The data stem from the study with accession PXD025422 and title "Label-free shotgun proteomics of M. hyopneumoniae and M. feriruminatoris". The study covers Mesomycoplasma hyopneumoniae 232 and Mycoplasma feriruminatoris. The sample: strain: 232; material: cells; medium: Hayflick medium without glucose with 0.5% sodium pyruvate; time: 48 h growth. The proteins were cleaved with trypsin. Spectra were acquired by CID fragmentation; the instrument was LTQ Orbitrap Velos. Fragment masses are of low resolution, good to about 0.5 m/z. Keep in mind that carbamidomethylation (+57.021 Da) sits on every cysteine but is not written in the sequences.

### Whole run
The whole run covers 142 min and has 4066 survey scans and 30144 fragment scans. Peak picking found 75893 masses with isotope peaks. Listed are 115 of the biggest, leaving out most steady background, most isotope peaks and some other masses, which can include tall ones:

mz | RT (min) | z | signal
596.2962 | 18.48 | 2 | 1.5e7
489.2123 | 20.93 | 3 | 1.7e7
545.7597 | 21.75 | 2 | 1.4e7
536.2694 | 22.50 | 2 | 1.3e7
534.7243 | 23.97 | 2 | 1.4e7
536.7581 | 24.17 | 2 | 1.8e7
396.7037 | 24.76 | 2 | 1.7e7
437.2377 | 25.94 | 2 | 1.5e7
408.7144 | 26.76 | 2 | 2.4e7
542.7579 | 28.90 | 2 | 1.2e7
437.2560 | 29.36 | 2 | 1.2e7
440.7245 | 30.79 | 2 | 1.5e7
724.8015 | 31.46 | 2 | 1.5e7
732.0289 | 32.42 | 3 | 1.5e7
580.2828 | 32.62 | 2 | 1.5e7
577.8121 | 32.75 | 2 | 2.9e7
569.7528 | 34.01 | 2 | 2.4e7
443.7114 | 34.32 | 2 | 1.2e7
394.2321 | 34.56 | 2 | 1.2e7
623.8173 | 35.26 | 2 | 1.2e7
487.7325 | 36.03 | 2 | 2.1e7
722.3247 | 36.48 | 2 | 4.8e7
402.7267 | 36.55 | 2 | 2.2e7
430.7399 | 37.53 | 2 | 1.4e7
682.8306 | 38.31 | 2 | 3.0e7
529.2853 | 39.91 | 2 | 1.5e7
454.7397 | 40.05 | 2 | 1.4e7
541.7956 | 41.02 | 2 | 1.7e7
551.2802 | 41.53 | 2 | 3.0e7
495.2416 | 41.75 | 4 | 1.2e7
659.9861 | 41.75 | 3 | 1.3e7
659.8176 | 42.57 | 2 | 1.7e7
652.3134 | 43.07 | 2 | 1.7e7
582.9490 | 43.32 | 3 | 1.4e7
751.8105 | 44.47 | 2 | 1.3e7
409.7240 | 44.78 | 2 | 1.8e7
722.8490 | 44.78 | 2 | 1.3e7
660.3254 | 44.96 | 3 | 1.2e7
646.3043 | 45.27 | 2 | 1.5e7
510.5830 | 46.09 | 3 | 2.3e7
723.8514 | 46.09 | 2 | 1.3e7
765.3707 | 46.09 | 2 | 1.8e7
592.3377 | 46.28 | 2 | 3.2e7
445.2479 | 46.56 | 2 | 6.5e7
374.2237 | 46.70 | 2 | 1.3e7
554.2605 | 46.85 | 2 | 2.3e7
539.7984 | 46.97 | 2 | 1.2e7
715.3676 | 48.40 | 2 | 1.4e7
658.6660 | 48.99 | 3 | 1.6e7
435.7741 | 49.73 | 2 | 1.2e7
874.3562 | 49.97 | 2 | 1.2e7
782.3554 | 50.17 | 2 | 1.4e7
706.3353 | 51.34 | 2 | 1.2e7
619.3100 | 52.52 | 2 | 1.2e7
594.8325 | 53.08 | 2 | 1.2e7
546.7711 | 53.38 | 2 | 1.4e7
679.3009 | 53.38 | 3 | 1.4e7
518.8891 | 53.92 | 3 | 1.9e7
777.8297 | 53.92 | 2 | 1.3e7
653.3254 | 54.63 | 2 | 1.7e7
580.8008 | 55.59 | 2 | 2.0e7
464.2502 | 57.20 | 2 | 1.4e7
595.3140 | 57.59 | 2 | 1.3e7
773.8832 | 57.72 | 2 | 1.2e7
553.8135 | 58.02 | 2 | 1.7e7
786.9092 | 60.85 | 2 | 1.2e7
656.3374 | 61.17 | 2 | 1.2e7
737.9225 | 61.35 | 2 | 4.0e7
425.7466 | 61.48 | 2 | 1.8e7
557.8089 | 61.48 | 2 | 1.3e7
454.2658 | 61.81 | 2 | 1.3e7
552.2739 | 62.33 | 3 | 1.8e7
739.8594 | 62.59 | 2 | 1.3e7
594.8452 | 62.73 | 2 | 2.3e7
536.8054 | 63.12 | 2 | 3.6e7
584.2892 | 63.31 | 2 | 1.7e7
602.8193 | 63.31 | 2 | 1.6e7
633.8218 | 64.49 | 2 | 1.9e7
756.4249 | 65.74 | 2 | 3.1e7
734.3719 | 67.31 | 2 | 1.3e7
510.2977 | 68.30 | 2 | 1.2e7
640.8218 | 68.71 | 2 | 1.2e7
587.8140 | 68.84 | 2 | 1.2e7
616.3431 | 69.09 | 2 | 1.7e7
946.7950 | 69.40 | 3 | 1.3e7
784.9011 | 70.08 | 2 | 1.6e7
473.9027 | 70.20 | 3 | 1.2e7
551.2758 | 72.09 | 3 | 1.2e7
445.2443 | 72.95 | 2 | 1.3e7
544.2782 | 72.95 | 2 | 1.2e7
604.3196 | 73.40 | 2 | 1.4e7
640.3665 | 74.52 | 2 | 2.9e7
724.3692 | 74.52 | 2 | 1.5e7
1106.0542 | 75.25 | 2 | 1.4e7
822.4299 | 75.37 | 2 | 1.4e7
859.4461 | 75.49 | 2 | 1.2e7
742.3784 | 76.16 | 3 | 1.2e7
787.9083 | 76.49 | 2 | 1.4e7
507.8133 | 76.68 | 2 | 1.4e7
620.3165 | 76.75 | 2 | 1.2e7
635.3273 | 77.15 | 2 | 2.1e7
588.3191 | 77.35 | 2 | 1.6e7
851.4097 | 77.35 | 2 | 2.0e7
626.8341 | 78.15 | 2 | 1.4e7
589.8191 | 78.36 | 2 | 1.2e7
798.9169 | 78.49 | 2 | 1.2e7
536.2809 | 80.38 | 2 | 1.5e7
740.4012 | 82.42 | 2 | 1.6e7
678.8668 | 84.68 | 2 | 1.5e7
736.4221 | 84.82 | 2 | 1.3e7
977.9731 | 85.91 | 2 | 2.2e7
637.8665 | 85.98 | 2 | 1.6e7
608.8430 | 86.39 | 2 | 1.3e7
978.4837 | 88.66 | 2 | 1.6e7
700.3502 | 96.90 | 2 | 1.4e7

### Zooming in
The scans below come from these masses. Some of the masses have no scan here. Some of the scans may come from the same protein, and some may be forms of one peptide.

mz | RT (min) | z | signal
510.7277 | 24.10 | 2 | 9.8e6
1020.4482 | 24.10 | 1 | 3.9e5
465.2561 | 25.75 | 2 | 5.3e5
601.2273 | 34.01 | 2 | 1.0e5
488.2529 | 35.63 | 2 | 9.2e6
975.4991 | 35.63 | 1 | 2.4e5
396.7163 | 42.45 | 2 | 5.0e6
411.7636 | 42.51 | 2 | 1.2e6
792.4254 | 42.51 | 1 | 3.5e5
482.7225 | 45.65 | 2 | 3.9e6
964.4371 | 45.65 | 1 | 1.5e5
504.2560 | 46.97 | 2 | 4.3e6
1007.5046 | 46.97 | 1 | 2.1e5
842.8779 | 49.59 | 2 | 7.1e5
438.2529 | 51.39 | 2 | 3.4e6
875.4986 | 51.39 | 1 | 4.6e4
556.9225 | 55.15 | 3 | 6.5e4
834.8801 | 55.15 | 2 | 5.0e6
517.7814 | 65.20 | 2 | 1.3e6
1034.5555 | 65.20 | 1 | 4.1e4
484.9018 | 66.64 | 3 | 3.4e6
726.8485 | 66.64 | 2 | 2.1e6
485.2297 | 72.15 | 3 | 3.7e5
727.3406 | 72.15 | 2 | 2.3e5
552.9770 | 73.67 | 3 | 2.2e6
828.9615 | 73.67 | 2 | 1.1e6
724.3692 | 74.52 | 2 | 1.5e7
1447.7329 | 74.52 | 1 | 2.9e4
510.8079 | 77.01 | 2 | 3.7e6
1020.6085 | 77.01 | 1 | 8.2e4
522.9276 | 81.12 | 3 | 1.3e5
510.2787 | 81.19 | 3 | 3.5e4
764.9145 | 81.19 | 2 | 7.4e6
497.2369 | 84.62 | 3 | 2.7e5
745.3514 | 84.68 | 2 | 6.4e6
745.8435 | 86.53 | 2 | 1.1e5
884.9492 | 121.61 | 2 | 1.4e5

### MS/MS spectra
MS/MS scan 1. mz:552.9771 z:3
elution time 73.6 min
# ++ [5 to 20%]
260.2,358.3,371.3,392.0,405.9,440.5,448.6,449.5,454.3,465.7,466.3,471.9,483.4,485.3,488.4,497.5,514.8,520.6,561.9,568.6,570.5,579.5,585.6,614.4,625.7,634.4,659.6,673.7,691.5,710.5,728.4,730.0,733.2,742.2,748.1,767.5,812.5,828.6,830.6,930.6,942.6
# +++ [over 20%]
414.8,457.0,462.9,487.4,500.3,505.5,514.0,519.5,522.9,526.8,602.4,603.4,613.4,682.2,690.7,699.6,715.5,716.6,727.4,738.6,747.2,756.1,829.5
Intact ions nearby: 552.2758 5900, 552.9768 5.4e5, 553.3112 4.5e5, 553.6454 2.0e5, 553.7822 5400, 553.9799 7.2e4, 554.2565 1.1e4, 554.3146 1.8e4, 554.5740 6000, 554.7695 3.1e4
Fragment matches: 260.2: y2 +IK, 487.4: y4 +NL, 602.4: y5 +D, 715.5: y6 +L, 358.3: y6 2+, 829.5: y7 +N, 930.6: y8 +T, 465.7: y8 2+, 522.9: y9 2+ +N, 579.5: y10 2+ +I, 371.3: b3 +KIE, 500.3: b4 +E, 613.4: b5 +I, 727.4: b6 +N, 828.6: b7 +T, 414.8: b7 2+, 942.6: b8 +N, 471.9: b8 2+, 699.6: b12 2+, 756.1: b13 2+ +I, 570.5: y10-H2O 2+, 710.5: b6-NH3, 405.9: b7-H2O 2+, 462.9: b8-H2O 2+, 519.5: b9-H2O 2+, 488.4: y4 13C, 603.4: y5 13C, 614.4: b5 13C, 716.6: y6 13C, 728.4: b6 13C, 830.6: y7 13C
Proposed sequence: KIEEINTNLDNLIK (firm)
From: Surface lipoprotein (p65, Q5ZZN0, Mesomycoplasma hyopneumoniae)

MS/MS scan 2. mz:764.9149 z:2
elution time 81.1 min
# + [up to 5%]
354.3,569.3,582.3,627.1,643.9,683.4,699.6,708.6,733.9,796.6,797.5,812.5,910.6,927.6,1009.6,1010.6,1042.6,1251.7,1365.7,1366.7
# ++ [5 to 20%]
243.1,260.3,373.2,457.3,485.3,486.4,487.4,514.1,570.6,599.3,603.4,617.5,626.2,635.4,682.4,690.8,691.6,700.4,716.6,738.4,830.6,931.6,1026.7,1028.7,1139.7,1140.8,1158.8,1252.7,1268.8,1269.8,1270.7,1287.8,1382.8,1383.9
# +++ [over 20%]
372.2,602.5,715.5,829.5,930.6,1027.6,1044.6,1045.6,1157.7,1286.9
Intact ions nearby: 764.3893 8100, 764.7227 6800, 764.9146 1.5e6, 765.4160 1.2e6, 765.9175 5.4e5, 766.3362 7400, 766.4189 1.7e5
Compared with scan 1, this peptide measures about 128.09 Da lighter. Recurring here: that scan's y2, y4, y5, y6, y7 and y8. Shifted by that mass: that scan's b3 to 243.1 (b2 here), b4 to 372.2 (b3 here), b5 to 485.3 (b4 here), b6 to 599.3 (b5 here), b7 to 700.4 (b6 here).
Fragment matches: 260.3: y2 +IK, 487.4: y4 +NL, 602.5: y5 +D, 715.5: y6 +L, 829.5: y7 +N, 930.6: y8 +T, 1044.6: y9 +N, 1157.7: y10 +I, 1286.9: y11 +E, 643.9: y11 2+, 708.6: y12 2+ +E, 243.1: b2 +IE, 372.2: b3 +E, 485.3: b4 +I, 599.3: b5 +N, 700.4: b6 +T, 927.6: b8 +NL, 1042.6: b9 +D, 1382.8: b12 +NLI, 812.5: y7-NH3, 1026.7: y9-H2O, 1027.6: y9-NH3, 1139.7: y10-H2O, 570.6: y10-H2O 2+, 1268.8: y11-H2O, 354.3: b3-H2O, 582.3: b5-NH3, 682.4: b6-H2O, 797.5: b7-NH3, 910.6: b8-NH3, 1251.7: b11-H2O, 1252.7: b11-NH3, 1365.7: b12-NH3, 457.3: a4, 1269.8: b11 or y11-NH3, 373.2: b3 13C, 603.4: y5 13C, 716.6: y6 13C, 830.6: y7 13C, 931.6: y8 13C, 1028.7: y9-NH3 13C, 1045.6: y9 13C, 1158.8: y10 13C, 1287.8: y11 13C, 1366.7: b12-NH3 13C, 1383.9: b12 13C
Proposed sequence: IEEINTNLDNLIK (firm)
From: Surface lipoprotein (p65, Q5ZZN0, Mesomycoplasma hyopneumoniae)

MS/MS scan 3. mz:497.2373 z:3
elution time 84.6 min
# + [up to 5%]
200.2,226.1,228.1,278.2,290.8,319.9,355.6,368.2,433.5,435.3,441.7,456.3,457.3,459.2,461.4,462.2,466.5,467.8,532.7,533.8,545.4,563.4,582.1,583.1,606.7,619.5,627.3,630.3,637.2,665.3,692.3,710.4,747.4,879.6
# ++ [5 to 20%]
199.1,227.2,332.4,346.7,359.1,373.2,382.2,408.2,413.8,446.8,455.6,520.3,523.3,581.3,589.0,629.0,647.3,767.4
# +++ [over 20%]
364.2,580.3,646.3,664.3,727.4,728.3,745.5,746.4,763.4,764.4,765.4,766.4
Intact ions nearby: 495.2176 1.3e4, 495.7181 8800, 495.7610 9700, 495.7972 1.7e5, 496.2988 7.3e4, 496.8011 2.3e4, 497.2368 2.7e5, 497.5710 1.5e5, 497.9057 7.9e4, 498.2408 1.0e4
Fragment matches: 408.2: y3 +FNK, 523.3: y4 +D, 580.3: y5 +G, 727.4: y6 +F, 364.2: y6 2+, 413.8: y7 2+ +V, 278.2: b2 +YN, 520.3: b4 +EI, 763.4: b7 +GSV, 382.2: b7 2+, 455.6: b8 2+ +F, 646.3: b6-H2O, 745.5: b7-H2O, 746.4: b7-NH3, 373.2: b7-H2O 2+, 664.3: b6 or y12 2+, 581.3: y5 13C, 647.3: b6-H2O 13C, 728.3: y6 13C, 747.4: b7-NH3 13C, 764.4: b7 13C
Proposed sequence: YNEIGSVFGDFNK (firm)
From: Surface lipoprotein (p65, Q5ZZN0, Mesomycoplasma hyopneumoniae)

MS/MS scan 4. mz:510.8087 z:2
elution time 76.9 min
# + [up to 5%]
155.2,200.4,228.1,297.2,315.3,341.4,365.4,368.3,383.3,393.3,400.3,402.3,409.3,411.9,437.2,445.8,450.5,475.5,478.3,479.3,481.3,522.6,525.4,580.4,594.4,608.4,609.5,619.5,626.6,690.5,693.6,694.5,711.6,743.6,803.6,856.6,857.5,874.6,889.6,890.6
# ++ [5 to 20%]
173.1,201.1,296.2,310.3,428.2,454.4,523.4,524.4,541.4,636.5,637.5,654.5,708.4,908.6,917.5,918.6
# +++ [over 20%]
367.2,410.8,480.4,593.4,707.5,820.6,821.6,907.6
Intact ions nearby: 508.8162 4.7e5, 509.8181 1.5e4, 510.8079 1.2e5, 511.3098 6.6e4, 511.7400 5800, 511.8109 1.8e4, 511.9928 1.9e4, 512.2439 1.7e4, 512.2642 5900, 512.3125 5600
Fragment matches: 310.3: y2 +YK, 367.2: y3 +G, 480.4: y4 +I, 593.4: y5 +L, 707.5: y6 +N, 820.6: y7 +I, 410.8: y7 2+, 907.6: y8 +S, 454.4: y8 2+, 201.1: b2 +LS, 428.2: b4 +IN, 541.4: b5 +L, 654.5: b6 +I, 874.6: b8 +GY, 690.5: y6-NH3, 803.6: y7-NH3, 889.6: y8-H2O, 296.2: b3-H2O, 523.4: b5-H2O, 636.5: b6-H2O, 856.6: b8-H2O, 173.1: a2, 368.3: y3 13C, 481.3: y4 13C, 594.4: y5 13C, 708.4: y6 13C, 821.6: y7 13C, 908.6: y8 13C
Proposed sequence: LSINLIGYK (firm)
From: Surface lipoprotein (p65, Q5ZZN0, Mesomycoplasma hyopneumoniae)

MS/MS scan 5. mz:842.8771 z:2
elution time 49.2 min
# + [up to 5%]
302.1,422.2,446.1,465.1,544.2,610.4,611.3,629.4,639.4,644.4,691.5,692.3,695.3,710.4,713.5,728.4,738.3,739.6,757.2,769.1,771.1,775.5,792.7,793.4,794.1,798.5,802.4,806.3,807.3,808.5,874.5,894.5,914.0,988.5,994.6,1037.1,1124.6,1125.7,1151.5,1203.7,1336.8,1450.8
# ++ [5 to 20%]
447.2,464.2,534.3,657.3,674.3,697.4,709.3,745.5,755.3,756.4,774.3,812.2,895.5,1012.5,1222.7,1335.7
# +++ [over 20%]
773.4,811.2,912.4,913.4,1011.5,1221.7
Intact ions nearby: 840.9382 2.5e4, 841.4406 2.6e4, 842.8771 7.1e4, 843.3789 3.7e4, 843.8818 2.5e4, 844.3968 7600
Fragment matches: 534.3: y5, 697.4: y6 +Y, 811.2: y7 +N, 912.4: y8 +T, 1011.5: y9 +V, 1124.6: y10 +L, 1221.7: y11 +P, 611.3: y11 2+, 1335.7: y12 +N, 1450.8: y13 +D, 464.2: b4, 674.3: b6 +PL, 773.4: b7 +V, 874.5: b8 +T, 988.5: b9 +N, 1151.5: b10 +Y, 793.4: y7-H2O, 894.5: y8-H2O, 895.5: y8-NH3, 446.1: b4-H2O, 544.2: b5-NH3, 657.3: b6-NH3, 755.3: b7-H2O, 756.4: b7-NH3, 465.1: b4 13C, 757.2: b7-NH3 13C, 774.3: b7 13C, 812.2: y7 13C, 913.4: y8 13C, 1012.5: y9 13C, 1125.7: y10 13C, 1222.7: y11 13C, 1336.8: y12 13C
Proposed sequence: M(ox)SDNPLVTNYSGNEK (firm)
From: Surface lipoprotein (p65, Q5ZZN0, Mesomycoplasma hyopneumoniae)

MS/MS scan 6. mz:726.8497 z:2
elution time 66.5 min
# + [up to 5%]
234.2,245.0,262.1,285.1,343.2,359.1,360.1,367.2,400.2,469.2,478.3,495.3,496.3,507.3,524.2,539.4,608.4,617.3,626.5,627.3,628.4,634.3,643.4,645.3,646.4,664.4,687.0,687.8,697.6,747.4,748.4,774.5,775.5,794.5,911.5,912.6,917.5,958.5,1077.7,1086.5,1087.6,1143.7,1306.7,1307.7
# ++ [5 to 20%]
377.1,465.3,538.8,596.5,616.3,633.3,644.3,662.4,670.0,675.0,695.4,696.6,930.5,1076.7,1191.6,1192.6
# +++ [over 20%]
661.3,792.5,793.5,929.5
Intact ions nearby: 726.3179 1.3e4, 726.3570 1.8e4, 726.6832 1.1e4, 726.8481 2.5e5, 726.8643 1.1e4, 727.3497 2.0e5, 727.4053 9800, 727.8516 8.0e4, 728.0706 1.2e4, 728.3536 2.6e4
Fragment matches: 367.2: y3 +GYK, 495.3: y4 +Q, 608.4: y5 +I, 695.4: y6 +S, 792.5: y7 +P, 929.5: y8 +H, 465.3: y8 2+, 1076.7: y9 +F, 538.8: y9 2+, 1191.6: y10 +D, 596.5: y10 2+, 670.0: y11 2+ +F, 262.1: b2 +NF, 377.1: b3 +D, 524.2: b4 +F, 661.3: b5 +H, 958.5: b8 +PSI, 1086.5: b9 +Q, 1306.7: b11 +GY, 478.3: y4-NH3, 774.5: y7-H2O, 911.5: y8-H2O, 245.0: b2-NH3, 359.1: b3-H2O, 360.1: b3-NH3, 507.3: b4-NH3, 644.3: b5-NH3, 234.2: a2, 633.3: a5, 645.3: b5-NH3 13C, 662.4: b5 13C, 793.5: y7 13C, 930.5: y8 13C, 1077.7: y9 13C, 1087.6: b9 13C, 1192.6: y10 13C
Proposed sequence: NFDFHPSIQGYK (firm)
From: Surface lipoprotein (p65, Q5ZZN0, Mesomycoplasma hyopneumoniae)

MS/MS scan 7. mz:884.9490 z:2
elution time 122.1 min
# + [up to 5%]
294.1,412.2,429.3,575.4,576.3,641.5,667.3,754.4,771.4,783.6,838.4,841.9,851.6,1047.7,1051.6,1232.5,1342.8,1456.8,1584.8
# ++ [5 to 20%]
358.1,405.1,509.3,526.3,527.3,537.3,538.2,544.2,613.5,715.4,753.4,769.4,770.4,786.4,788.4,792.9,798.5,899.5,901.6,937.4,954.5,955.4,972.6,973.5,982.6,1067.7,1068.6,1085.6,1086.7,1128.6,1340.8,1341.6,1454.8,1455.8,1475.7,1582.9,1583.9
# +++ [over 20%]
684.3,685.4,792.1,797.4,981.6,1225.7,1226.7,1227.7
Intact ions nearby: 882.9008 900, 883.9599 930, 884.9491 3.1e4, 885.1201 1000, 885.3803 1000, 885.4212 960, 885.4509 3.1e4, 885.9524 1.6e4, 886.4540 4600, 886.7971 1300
Fragment matches: 294.1: y2 +FK, 537.3: y4 +NE, 684.3: y5 +F, 797.4: y6 +I, 981.6: y8 +LA, 1128.6: y9 +F, 1225.7: y10 +P, 613.5: y10 2+, 1340.8: y11 +D, 1454.8: y12 +N, 1582.9: y14 +GA, 792.1: y14 2+, 429.3: b5, 544.2: b6 +D, 788.4: b8 +PF, 901.6: b9 +L, 972.6: b10 +A, 1085.6: b11 +I, 1232.5: b12 +F, 1475.7: b14 +NE, 405.1: y3-H2O, 667.3: y5-NH3, 412.2: b5-NH3, 526.3: b6-H2O, 954.5: b10-H2O, 1067.7: b11-H2O, 538.2: y4 13C, 685.4: y5 13C, 798.5: y6 13C, 973.5: b10 13C, 982.6: y8 13C, 1086.7: b11 13C, 1226.7: y10 13C, 1341.6: y11 13C, 1455.8: y12 13C, 1583.9: y14 13C
Proposed sequence: SVGANDPFLAIFNEFK (firm)
From: Surface lipoprotein (p65, Q5ZZN0, Mesomycoplasma hyopneumoniae)

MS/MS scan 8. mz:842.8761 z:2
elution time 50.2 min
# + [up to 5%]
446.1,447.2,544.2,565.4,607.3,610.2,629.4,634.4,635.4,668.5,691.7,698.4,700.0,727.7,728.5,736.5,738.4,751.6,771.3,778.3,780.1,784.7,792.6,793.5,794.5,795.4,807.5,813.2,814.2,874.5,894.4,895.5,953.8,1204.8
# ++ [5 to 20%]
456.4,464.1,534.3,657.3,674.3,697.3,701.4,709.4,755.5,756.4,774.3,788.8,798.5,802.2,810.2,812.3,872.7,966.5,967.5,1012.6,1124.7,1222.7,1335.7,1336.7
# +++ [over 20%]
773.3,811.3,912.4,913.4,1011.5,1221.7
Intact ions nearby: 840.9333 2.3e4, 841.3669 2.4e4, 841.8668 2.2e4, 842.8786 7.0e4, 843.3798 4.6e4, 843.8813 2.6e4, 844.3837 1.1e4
The same precursor as scan 5. Recurring here: that scan's y5, y6, y7, y8, y9, y10, y11 and y12.
Fragment matches: 534.3: y5, 697.3: y6 +Y, 811.3: y7 +N, 912.4: y8 +T, 1011.5: y9 +V, 1124.7: y10 +L, 1221.7: y11 +P, 1335.7: y12 +N, 464.1: b4, 674.3: b6 +PL, 773.3: b7 +V, 874.5: b8 +T, 894.4: y8-H2O, 895.5: y8-NH3, 446.1: b4-H2O, 544.2: b5-NH3, 657.3: b6-NH3, 755.5: b7-H2O, 756.4: b7-NH3, 698.4: y6 13C, 774.3: b7 13C, 812.3: y7 13C, 913.4: y8 13C, 1012.6: y9 13C, 1222.7: y11 13C
Proposed sequence: M(ox)SDNPLVTNYSGNEK (firm)
From: Surface lipoprotein (p65, Q5ZZN0, Mesomycoplasma hyopneumoniae)

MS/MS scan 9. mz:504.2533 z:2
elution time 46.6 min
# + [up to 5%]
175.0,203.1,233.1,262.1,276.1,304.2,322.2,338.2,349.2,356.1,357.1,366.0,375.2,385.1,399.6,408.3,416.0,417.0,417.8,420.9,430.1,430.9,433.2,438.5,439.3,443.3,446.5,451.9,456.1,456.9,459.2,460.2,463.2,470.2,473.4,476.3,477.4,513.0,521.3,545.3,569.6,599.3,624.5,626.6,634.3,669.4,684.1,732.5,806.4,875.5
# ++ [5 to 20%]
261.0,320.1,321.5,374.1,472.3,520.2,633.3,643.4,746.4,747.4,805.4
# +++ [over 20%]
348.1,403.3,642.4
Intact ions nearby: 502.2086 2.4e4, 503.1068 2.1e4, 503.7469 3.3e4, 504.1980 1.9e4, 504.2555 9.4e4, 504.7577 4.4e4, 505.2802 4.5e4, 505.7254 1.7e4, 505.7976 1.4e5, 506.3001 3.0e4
Fragment matches: 375.2: y3 +VEK, 545.3: y5 +GL, 642.4: y6 +P, 321.5: y6 2+, 805.4: y7 +Y, 403.3: y7 2+, 203.1: b2 +DS, 366.0: b3 +Y, 520.2: b5 +PG, 633.3: b6 +L, 348.1: b3-H2O, 521.3: b5 13C, 634.3: b6 13C, 643.4: y6 13C, 806.4: y7 13C
Proposed sequence: DSYPGLVEK (good)
From: Surface lipoprotein (p65, Q5ZZN0, Mesomycoplasma hyopneumoniae)

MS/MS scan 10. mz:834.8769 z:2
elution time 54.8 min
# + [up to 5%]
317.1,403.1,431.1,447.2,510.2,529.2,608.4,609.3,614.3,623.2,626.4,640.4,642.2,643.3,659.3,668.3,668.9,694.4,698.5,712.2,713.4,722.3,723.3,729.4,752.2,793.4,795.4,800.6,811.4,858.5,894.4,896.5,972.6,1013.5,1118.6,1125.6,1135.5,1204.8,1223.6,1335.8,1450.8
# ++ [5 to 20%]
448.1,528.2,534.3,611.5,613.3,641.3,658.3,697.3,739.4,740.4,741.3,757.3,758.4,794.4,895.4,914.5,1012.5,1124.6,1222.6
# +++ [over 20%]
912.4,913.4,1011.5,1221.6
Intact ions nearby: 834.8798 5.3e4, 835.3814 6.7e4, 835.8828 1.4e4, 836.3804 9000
Compared with scan 8, the neutral mass is about 16.00 Da lighter. The peaks in common include that scan's y5, y6, y7, y8, y9, y10, y11 and y12. Shifted by that mass: that scan's b4 to 448.1, b6 to 658.3, b7 to 757.3, b8 to 858.5.
Fragment matches: 447.2: y4, 534.3: y5 +S, 697.3: y6 +Y, 811.4: y7 +N, 912.4: y8 +T, 1011.5: y9 +V, 1124.6: y10 +L, 1221.6: y11 +P, 611.5: y11 2+, 1335.8: y12 +N, 668.3: y12 2+, 448.1: b4, 658.3: b6 +PL, 757.3: b7 +V, 858.5: b8 +T, 1135.5: b10 +NY, 794.4: y7-NH3, 894.4: y8-H2O, 895.4: y8-NH3, 431.1: b4-NH3, 528.2: b5-NH3, 641.3: b6-NH3, 739.4: b7-H2O, 740.4: b7-NH3, 1118.6: b10-NH3, 729.4: a7, 529.2: b5-NH3 13C, 642.2: b6-NH3 13C, 659.3: b6 13C, 698.5: y6 13C, 741.3: b7-NH3 13C, 758.4: b7 13C, 795.4: y7-NH3 13C, 896.5: y8-NH3 13C, 913.4: y8 13C, 1012.5: y9 13C, 1125.6: y10 13C
Proposed sequence: MSDNPLVTNYSGNEK (firm)
From: Surface lipoprotein (p65, Q5ZZN0, Mesomycoplasma hyopneumoniae)

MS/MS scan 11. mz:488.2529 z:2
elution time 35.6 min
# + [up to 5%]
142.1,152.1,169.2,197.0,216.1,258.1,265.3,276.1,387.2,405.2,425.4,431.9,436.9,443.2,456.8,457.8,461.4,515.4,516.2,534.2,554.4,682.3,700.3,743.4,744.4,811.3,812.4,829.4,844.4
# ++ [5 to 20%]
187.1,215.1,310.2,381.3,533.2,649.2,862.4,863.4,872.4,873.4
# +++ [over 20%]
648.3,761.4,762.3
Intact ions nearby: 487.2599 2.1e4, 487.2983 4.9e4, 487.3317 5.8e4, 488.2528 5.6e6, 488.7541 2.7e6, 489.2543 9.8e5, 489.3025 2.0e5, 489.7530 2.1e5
Fragment matches: 276.1: y2 +EK, 533.2: y4 +QE, 648.3: y5 +D, 761.4: y6 +L, 381.3: y6 2+, 862.4: y7 +T, 431.9: y7 2+, 215.1: b2 +LT, 443.2: b4 +LD, 700.3: b6 +QE, 829.4: b7 +E, 197.0: b2-H2O, 310.2: b3-H2O, 682.3: b6-H2O, 187.1: a2, 534.2: y4 13C, 649.2: y5 13C, 762.3: y6 13C, 863.4: y7 13C
Proposed sequence: LTLDQEEK (firm)
From: Surface lipoprotein (p65, Q5ZZN0, Mesomycoplasma hyopneumoniae)

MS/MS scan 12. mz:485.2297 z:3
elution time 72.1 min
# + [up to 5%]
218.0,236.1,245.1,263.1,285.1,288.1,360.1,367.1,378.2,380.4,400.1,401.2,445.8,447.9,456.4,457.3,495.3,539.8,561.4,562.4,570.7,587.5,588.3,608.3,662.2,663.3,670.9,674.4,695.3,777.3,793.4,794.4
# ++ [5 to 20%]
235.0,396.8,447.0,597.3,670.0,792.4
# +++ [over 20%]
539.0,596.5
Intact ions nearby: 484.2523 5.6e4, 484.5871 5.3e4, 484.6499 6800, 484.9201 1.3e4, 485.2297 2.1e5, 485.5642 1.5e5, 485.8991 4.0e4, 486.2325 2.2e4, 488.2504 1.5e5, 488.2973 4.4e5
Against scan 6, the neutral mass is about 0.98 Da heavier. The peaks in common include scan 6's y3, y7, y9 2+, y10 2+ and y11 2+.
Fragment matches: 367.1: y3 +GYK, 792.4: y7, 396.8: y7 2+, 539.0: y9 2+ +FH, 596.5: y10 2+ +D, 670.0: y11 2+ +F, 447.0: y11 3+, 263.1: b2 +N(deam)F, 662.2: b5 +DFH, 456.4: y8-H2O 2+, 587.5: y10-H2O 2+, 245.1: b2-H2O, 235.0: a2, 663.3: b5 13C, 793.4: y7 13C
Proposed sequence: N(deam)FDFHPSIQGYK (firm)
From: Surface lipoprotein (p65, Q5ZZN0, Mesomycoplasma hyopneumoniae)

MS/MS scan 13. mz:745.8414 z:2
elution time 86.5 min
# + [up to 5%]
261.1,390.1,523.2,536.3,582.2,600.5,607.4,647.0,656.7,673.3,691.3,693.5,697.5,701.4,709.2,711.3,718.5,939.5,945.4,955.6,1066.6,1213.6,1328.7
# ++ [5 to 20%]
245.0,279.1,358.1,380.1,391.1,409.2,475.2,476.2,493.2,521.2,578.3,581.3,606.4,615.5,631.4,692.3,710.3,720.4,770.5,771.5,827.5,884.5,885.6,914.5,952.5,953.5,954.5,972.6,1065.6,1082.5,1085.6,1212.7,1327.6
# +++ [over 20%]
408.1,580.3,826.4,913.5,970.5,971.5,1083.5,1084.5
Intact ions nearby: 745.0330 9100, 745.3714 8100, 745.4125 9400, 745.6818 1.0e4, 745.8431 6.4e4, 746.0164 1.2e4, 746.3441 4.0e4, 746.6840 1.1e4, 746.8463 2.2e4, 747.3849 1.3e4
Fragment matches: 523.2: y4, 580.3: y5 +G, 826.4: y7 +VF, 913.5: y8 +S, 970.5: y9 +G, 1083.5: y10 +I, 279.1: b2 +YN(deam), 521.2: b4 +EI, 578.3: b5 +G, 710.3: y6-NH3, 952.5: y9-H2O, 953.5: y9-NH3, 390.1: b3-H2O, 391.1: b3-NH3, 380.1: a3, 493.2: a4, 408.1: b3 or y3, 581.3: y5 13C, 711.3: y6-NH3 13C, 827.5: y7 13C, 914.5: y8 13C, 954.5: y9-NH3 13C, 971.5: y9 13C, 1084.5: y10 13C
Proposed sequence: YN(deam)EIGSVFGDFNK (fair)
From: Surface lipoprotein (p65, Q5ZZN0, Mesomycoplasma hyopneumoniae), if the peptide is right

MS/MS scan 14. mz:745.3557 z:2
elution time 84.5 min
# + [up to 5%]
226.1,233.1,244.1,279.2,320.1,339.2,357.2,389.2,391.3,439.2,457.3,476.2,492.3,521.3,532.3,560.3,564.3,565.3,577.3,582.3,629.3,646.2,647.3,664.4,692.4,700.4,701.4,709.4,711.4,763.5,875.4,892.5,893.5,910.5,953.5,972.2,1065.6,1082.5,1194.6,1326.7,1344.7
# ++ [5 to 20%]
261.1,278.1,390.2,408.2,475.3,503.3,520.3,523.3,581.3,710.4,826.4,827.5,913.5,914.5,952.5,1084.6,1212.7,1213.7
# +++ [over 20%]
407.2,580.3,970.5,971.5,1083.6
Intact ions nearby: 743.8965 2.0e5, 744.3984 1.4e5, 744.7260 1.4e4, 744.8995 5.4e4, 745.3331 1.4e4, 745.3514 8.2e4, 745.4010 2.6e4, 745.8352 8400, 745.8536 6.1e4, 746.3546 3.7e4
Same neutral mass as scan 3, in a different charge state and at about the same time. Shared peaks include scan 3's b2, b4, b7, y3, y4 and y5.
Fragment matches: 408.2: y3 +FNK, 523.3: y4 +D, 580.3: y5 +G, 826.4: y7 +VF, 913.5: y8 +S, 457.3: y8 2+, 970.5: y9 +G, 1083.6: y10 +I, 1212.7: y11 +E, 278.1: b2 +YN, 407.2: b3 +E, 520.3: b4 +I, 577.3: b5 +G, 664.4: b6 +S, 763.5: b7 +V, 910.5: b8 +F, 1082.5: b10 +GD, 244.1: y2-NH3, 709.4: y6-H2O, 710.4: y6-NH3, 952.5: y9-H2O, 1194.6: y11-H2O, 261.1: b2-NH3, 389.2: b3-H2O, 390.2: b3-NH3, 503.3: b4-NH3, 560.3: b5-NH3, 647.3: b6-NH3, 892.5: b8-H2O, 893.5: b8-NH3, 492.3: a4, 521.3: b4 13C, 581.3: y5 13C, 711.4: y6-NH3 13C, 827.5: y7 13C, 914.5: y8 13C, 971.5: y9 13C, 1084.6: y10 13C, 1213.7: y11 13C
Proposed sequence: YNEIGSVFGDFNK (good)
From: Surface lipoprotein (p65, Q5ZZN0, Mesomycoplasma hyopneumoniae)

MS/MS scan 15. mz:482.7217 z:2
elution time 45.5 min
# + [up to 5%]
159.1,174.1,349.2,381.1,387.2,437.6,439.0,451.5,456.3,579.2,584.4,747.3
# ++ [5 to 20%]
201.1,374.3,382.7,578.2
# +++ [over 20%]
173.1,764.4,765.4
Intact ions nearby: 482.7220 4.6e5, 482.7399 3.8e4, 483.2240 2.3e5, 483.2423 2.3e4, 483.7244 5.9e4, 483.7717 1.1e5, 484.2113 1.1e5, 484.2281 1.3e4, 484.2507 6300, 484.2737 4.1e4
Fragment matches: 349.2: y3 +SDK, 578.2: y5 +ND, 764.4: y6 +W, 382.7: y6 2+, 201.1: b2 +SI, 387.2: b3 +W, 173.1: a2, 159.1: Imm-W, 579.2: y5 13C, 765.4: y6 13C
Proposed sequence: SIWNDSDK (firm)
From: Surface lipoprotein (p65, Q5ZZN0, Mesomycoplasma hyopneumoniae)

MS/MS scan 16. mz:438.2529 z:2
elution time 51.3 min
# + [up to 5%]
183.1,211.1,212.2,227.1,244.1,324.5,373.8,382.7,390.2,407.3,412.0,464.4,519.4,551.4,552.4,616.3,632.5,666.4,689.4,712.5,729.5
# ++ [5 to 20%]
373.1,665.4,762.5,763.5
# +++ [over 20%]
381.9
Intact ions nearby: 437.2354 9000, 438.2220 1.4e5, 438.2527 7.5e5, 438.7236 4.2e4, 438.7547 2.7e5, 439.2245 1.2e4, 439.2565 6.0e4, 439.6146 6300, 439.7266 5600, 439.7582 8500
Fragment matches: 407.3: y3 +FIK, 551.4: y5 +SG, 665.4: y6 +N, 762.5: y7 +P, 381.9: y7 2+, 211.1: b2 +LP, 616.3: b6, 729.5: b7 +I, 390.2: y3-NH3, 373.1: y7-H2O 2+, 552.4: y5 13C, 666.4: y6 13C, 763.5: y7 13C
Proposed sequence: LPNSGFIK (firm)
From: Surface lipoprotein (p65, Q5ZZN0, Mesomycoplasma hyopneumoniae)

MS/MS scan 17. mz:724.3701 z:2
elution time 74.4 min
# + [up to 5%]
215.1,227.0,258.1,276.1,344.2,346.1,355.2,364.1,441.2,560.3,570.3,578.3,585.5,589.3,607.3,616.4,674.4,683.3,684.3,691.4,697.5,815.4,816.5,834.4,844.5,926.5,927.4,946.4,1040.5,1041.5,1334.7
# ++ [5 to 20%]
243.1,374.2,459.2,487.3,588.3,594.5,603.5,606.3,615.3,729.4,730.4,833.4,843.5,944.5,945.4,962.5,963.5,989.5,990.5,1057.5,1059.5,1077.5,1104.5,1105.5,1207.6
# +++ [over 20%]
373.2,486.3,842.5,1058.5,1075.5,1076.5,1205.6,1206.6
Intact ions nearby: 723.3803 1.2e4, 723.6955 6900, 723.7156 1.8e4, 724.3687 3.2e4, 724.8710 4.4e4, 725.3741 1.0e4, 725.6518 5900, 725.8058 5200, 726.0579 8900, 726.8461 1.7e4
Fragment matches: 276.1: y2 +EK, 373.2: y3 +P, 486.3: y4 +I, 615.3: y5 +E, 729.4: y6 +N, 842.5: y7 +I, 989.5: y8 +F, 1104.5: y9 +D, 1205.6: y10 +T, 603.5: y10 2+, 1334.7: y11 +E, 243.1: b2 +IE, 344.2: b3 +T, 459.2: b4 +D, 606.3: b5 +F, 833.4: b7 +IN, 962.5: b8 +E, 1075.5: b9 +I, 258.1: y2-H2O, 355.2: y3-H2O, 594.5: y10-H2O 2+, 441.2: b4-H2O, 588.3: b5-H2O, 815.4: b7-H2O, 816.5: b7-NH3, 944.5: b8-H2O, 945.4: b8-NH3, 1057.5: b9-H2O, 1058.5: b9-NH3, 215.1: a2, 578.3: a5, 691.4: a6, 374.2: y3 13C, 487.3: y4 13C, 589.3: b5-H2O 13C, 607.3: b5 13C, 616.4: y5 13C, 730.4: y6 13C, 834.4: b7 13C, 843.5: y7 13C, 946.4: b8-NH3 13C, 963.5: b8 13C, 990.5: y8 13C, 1059.5: b9-NH3 13C, 1076.5: b9 13C, 1105.5: y9 13C, 1206.6: y10 13C
Proposed sequence: IETDFINEIPEK (firm)
From: Surface lipoprotein (p65, Q5ZZN0, Mesomycoplasma hyopneumoniae)

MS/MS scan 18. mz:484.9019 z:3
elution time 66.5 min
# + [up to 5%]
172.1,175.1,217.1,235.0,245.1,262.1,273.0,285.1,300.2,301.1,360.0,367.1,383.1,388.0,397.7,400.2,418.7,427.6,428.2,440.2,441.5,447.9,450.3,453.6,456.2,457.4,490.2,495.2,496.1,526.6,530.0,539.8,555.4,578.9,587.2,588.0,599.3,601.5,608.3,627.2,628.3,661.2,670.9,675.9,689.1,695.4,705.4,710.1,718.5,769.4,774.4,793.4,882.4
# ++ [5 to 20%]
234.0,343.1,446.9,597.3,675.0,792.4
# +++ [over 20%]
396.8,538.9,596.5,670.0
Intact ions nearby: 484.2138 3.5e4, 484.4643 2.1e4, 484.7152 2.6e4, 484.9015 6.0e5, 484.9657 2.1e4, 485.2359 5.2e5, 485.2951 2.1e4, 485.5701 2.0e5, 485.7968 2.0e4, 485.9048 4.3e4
The same neutral mass as scan 6, in a different charge state and at about the same time. The peaks in common include scan 6's b2, y3, y4, y7, y9 2+, y10 2+ and y11 2+.
Fragment matches: 367.1: y3 +GYK, 495.2: y4 +Q, 792.4: y7 +PSI, 396.8: y7 2+, 538.9: y9 2+ +FH, 596.5: y10 2+ +D, 670.0: y11 2+ +F, 262.1: b2 +NF, 234.0: a2, 496.1: y4 13C, 793.4: y7 13C
Proposed sequence: NFDFHPSIQGYK (firm)
From: Surface lipoprotein (p65, Q5ZZN0, Mesomycoplasma hyopneumoniae)

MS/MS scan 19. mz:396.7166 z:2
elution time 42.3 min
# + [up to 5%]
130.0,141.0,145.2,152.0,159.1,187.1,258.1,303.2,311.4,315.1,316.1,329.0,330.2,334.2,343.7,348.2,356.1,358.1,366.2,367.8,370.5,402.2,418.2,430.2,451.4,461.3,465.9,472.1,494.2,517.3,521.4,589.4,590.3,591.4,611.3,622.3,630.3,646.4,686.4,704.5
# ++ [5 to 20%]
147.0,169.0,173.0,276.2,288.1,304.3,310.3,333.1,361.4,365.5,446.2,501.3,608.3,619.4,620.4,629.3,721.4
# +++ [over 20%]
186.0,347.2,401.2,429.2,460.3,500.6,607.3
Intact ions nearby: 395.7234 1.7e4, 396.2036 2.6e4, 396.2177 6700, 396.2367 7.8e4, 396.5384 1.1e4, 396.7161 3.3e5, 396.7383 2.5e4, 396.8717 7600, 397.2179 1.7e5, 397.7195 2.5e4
Fragment matches: 147.0: y1 +K, 276.2: y2 +E, 347.2: y3 +A, 460.3: y4 +L, 607.3: y5 +F, 721.4: y6 +N, 361.4: y6 2+, 186.0: b2 +AN, 333.1: b3 +F, 446.2: b4 +L, 517.3: b5 +A, 646.4: b6 +E, 130.0: y1-NH3, 258.1: y2-H2O, 589.4: y5-H2O, 590.3: y5-NH3, 169.0: b2-NH3, 315.1: b3-H2O, 316.1: b3-NH3, 429.2: b4-NH3, 629.3: b6-NH3, 430.2: b4-NH3 13C, 461.3: y4 13C, 591.4: y5-NH3 13C, 608.3: y5 13C, 630.3: b6-NH3 13C
Proposed sequence: ANFLAEK (firm)
From: Surface lipoprotein (p65, Q5ZZN0, Mesomycoplasma hyopneumoniae)

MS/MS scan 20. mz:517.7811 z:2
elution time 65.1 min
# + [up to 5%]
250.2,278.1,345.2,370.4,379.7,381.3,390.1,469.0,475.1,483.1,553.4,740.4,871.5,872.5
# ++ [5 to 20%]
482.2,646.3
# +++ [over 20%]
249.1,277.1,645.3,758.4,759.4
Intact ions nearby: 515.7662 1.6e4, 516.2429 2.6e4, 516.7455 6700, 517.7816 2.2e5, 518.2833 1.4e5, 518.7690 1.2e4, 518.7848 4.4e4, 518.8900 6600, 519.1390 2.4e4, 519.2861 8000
Fragment matches: 482.2: y4, 645.3: y5 +Y, 758.4: y6 +L, 871.5: y7 +L, 277.1: b2 +YL, 390.1: b3 +L, 249.1: a2, 483.1: y4 13C, 646.3: y5 13C, 759.4: y6 13C, 872.5: y7 13C
Proposed sequence: YLLYTYAK (firm)
From: Surface lipoprotein (p65, Q5ZZN0, Mesomycoplasma hyopneumoniae)

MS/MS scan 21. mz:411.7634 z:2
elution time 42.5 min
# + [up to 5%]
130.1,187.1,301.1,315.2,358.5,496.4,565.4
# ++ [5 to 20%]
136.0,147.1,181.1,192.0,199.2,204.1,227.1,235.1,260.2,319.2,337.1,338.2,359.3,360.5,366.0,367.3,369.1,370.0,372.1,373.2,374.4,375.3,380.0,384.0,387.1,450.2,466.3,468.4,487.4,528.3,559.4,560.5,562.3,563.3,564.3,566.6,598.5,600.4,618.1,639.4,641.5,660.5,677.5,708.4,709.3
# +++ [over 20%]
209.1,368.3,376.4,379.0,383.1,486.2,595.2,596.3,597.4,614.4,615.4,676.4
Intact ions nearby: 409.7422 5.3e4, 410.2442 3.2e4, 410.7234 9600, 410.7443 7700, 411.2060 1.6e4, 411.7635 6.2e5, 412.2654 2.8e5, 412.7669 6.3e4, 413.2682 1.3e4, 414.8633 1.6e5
Fragment matches: 147.1: y1 +K, 260.2: y2 +L, 373.2: y3 +L, 486.2: y4 +L, 614.4: y5 +Q, 376.4: y6 2+ +H, 209.1: b2 +AH, 337.1: b3 +Q, 450.2: b4 +L, 563.3: b5 +L, 676.4: b6 +L, 130.1: y1-NH3, 468.4: y4-H2O, 597.4: y5-NH3, 319.2: b3-H2O, 181.1: a2, 487.4: y4 13C, 598.5: y5-NH3 13C, 615.4: y5 13C, 677.5: b6 13C
Proposed sequence: AHQLLLK (firm)
From: Surface lipoprotein (p65, Q5ZZN0, Mesomycoplasma hyopneumoniae)

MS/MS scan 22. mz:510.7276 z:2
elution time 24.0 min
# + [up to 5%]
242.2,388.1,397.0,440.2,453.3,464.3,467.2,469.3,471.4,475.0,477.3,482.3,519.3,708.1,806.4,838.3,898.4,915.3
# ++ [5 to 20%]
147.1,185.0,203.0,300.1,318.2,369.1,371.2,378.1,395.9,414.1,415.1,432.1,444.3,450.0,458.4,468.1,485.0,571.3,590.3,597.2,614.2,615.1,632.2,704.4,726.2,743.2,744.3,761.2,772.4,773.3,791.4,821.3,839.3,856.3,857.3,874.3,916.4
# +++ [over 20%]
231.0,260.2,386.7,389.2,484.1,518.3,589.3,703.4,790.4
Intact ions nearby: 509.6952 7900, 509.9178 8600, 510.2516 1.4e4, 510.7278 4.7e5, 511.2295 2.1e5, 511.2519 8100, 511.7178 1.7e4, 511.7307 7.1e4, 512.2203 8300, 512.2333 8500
Fragment matches: 147.1: y1 +K, 260.2: y2 +L, 389.2: y3 +E, 518.3: y4 +E, 589.3: y5 +A, 703.4: y6 +N, 790.4: y7 +S, 395.9: y7 2+, 453.3: y8 2+ +D, 231.0: b2 +DD, 318.2: b3 +S, 432.1: b4 +N, 632.2: b6 +AE, 761.2: b7 +E, 874.3: b8 +L, 242.2: y2-H2O, 371.2: y3-H2O, 571.3: y5-H2O, 772.4: y7-H2O, 444.3: y8-H2O 2+, 300.1: b3-H2O, 414.1: b4-H2O, 614.2: b6-H2O, 743.2: b7-H2O, 856.3: b8-H2O, 203.0: a2, 519.3: y4 13C, 590.3: y5 13C, 704.4: y6 13C, 791.4: y7 13C
Proposed sequence: DDSNAEELK (firm)
From: Surface lipoprotein (p65, Q5ZZN0, Mesomycoplasma hyopneumoniae)

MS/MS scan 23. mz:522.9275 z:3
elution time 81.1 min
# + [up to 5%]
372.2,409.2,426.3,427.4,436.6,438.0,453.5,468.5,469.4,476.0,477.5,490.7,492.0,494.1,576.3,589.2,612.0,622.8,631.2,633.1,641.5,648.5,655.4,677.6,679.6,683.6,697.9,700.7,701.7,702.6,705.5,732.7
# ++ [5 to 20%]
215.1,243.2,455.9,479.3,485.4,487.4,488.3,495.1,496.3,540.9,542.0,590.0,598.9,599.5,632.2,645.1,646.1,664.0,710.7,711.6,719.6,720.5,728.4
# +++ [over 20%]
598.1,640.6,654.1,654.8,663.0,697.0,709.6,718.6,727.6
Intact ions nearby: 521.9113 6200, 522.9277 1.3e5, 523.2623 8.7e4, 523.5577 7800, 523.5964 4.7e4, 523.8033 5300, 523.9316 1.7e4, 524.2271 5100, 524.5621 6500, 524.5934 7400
Compared with scan 2, this peptide measures about 37.95 Da heavier. The peaks in common include that scan's b3, b4, b5 and y4. Shifted by that mass, divided by the ion's charge: that scan's y5 to 640.6, y11 2+ to 663.0, y12 2+ to 727.6.
Fragment matches: 487.4: y4, 640.6: y5 +D(ca), 663.0: y11 2+, 727.6: y12 2+ +E, 372.2: b3 +IEE, 485.4: b4 +I, 599.5: b5 +N, 540.9: b9 2+, 598.1: b10 2+ +N, 718.6: y12-H2O 2+, 215.1: a2, 654.1: b11 2+ or y11-H2O 2+, 641.5: y5 13C
Proposed sequence: IEEINTNLDNLIK and a calcium ion in place of two protons (+37.947 Da), position not fixed by the fragments (good)
From: Surface lipoprotein (p65, Q5ZZN0, Mesomycoplasma hyopneumoniae)

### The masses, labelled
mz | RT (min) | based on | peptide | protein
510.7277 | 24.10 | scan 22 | DDSNAEELK | p65
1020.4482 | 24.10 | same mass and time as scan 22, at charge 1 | DDSNAEELK | p65
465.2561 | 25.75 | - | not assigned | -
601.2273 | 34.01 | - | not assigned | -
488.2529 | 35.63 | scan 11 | LTLDQEEK | p65
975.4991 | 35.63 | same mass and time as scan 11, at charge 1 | LTLDQEEK | p65
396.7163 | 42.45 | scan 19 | ANFLAEK | p65
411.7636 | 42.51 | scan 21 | AHQLLLK | p65
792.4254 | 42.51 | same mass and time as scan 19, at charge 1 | ANFLAEK | p65
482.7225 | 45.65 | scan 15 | SIWNDSDK | p65
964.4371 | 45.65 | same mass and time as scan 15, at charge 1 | SIWNDSDK | p65
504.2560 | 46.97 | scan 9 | DSYPGLVEK | p65
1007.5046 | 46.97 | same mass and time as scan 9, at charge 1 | DSYPGLVEK | p65
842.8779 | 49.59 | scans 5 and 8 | M(ox)SDNPLVTNYSGNEK | p65
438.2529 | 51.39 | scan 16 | LPNSGFIK | p65
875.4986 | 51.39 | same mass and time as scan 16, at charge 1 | LPNSGFIK | p65
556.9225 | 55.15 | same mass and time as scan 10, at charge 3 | MSDNPLVTNYSGNEK | p65
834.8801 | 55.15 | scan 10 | MSDNPLVTNYSGNEK | p65
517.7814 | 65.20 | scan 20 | YLLYTYAK | p65
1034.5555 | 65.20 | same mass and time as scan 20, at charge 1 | YLLYTYAK | p65
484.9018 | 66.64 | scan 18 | NFDFHPSIQGYK | p65
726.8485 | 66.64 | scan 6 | NFDFHPSIQGYK | p65
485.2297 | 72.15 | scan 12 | N(deam)FDFHPSIQGYK | p65
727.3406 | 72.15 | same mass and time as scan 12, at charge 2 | N(deam)FDFHPSIQGYK | p65
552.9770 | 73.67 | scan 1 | KIEEINTNLDNLIK | p65
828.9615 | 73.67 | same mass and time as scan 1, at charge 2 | KIEEINTNLDNLIK | p65
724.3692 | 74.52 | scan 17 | IETDFINEIPEK | p65
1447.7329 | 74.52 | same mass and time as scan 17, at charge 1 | IETDFINEIPEK | p65
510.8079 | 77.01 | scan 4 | LSINLIGYK | p65
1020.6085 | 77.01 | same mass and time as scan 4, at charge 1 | LSINLIGYK | p65
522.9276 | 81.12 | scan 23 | IEEINTNLDNLIK, carrying a calcium ion in place of two protons (+37.947 Da) at an undetermined site | p65
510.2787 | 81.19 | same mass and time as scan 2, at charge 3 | IEEINTNLDNLIK | p65
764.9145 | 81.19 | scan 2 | IEEINTNLDNLIK | p65
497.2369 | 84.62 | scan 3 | YNEIGSVFGDFNK | p65
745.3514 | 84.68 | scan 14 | YNEIGSVFGDFNK | p65
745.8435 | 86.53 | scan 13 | YN(deam)EIGSVFGDFNK (uncertain) | p65, if the peptide is right
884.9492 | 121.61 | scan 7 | SVGANDPFLAIFNEFK | p65

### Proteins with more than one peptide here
- Scans 1, 2, 3, 4, 5, 6, 7, 8, 9, 10, 11, 12, 14, 15, 16, 17, 18, 19, 20, 21, 22 and 23: 16 peptides of Surface lipoprotein (p65, Q5ZZN0, Mesomycoplasma hyopneumoniae). These scans cover residues 122-158, 168-183, 206-212, 223-236, 245-261, 265-284, 307-314, 320-331 and 334-357 of its 627 residues. Scan 13 may belong here too.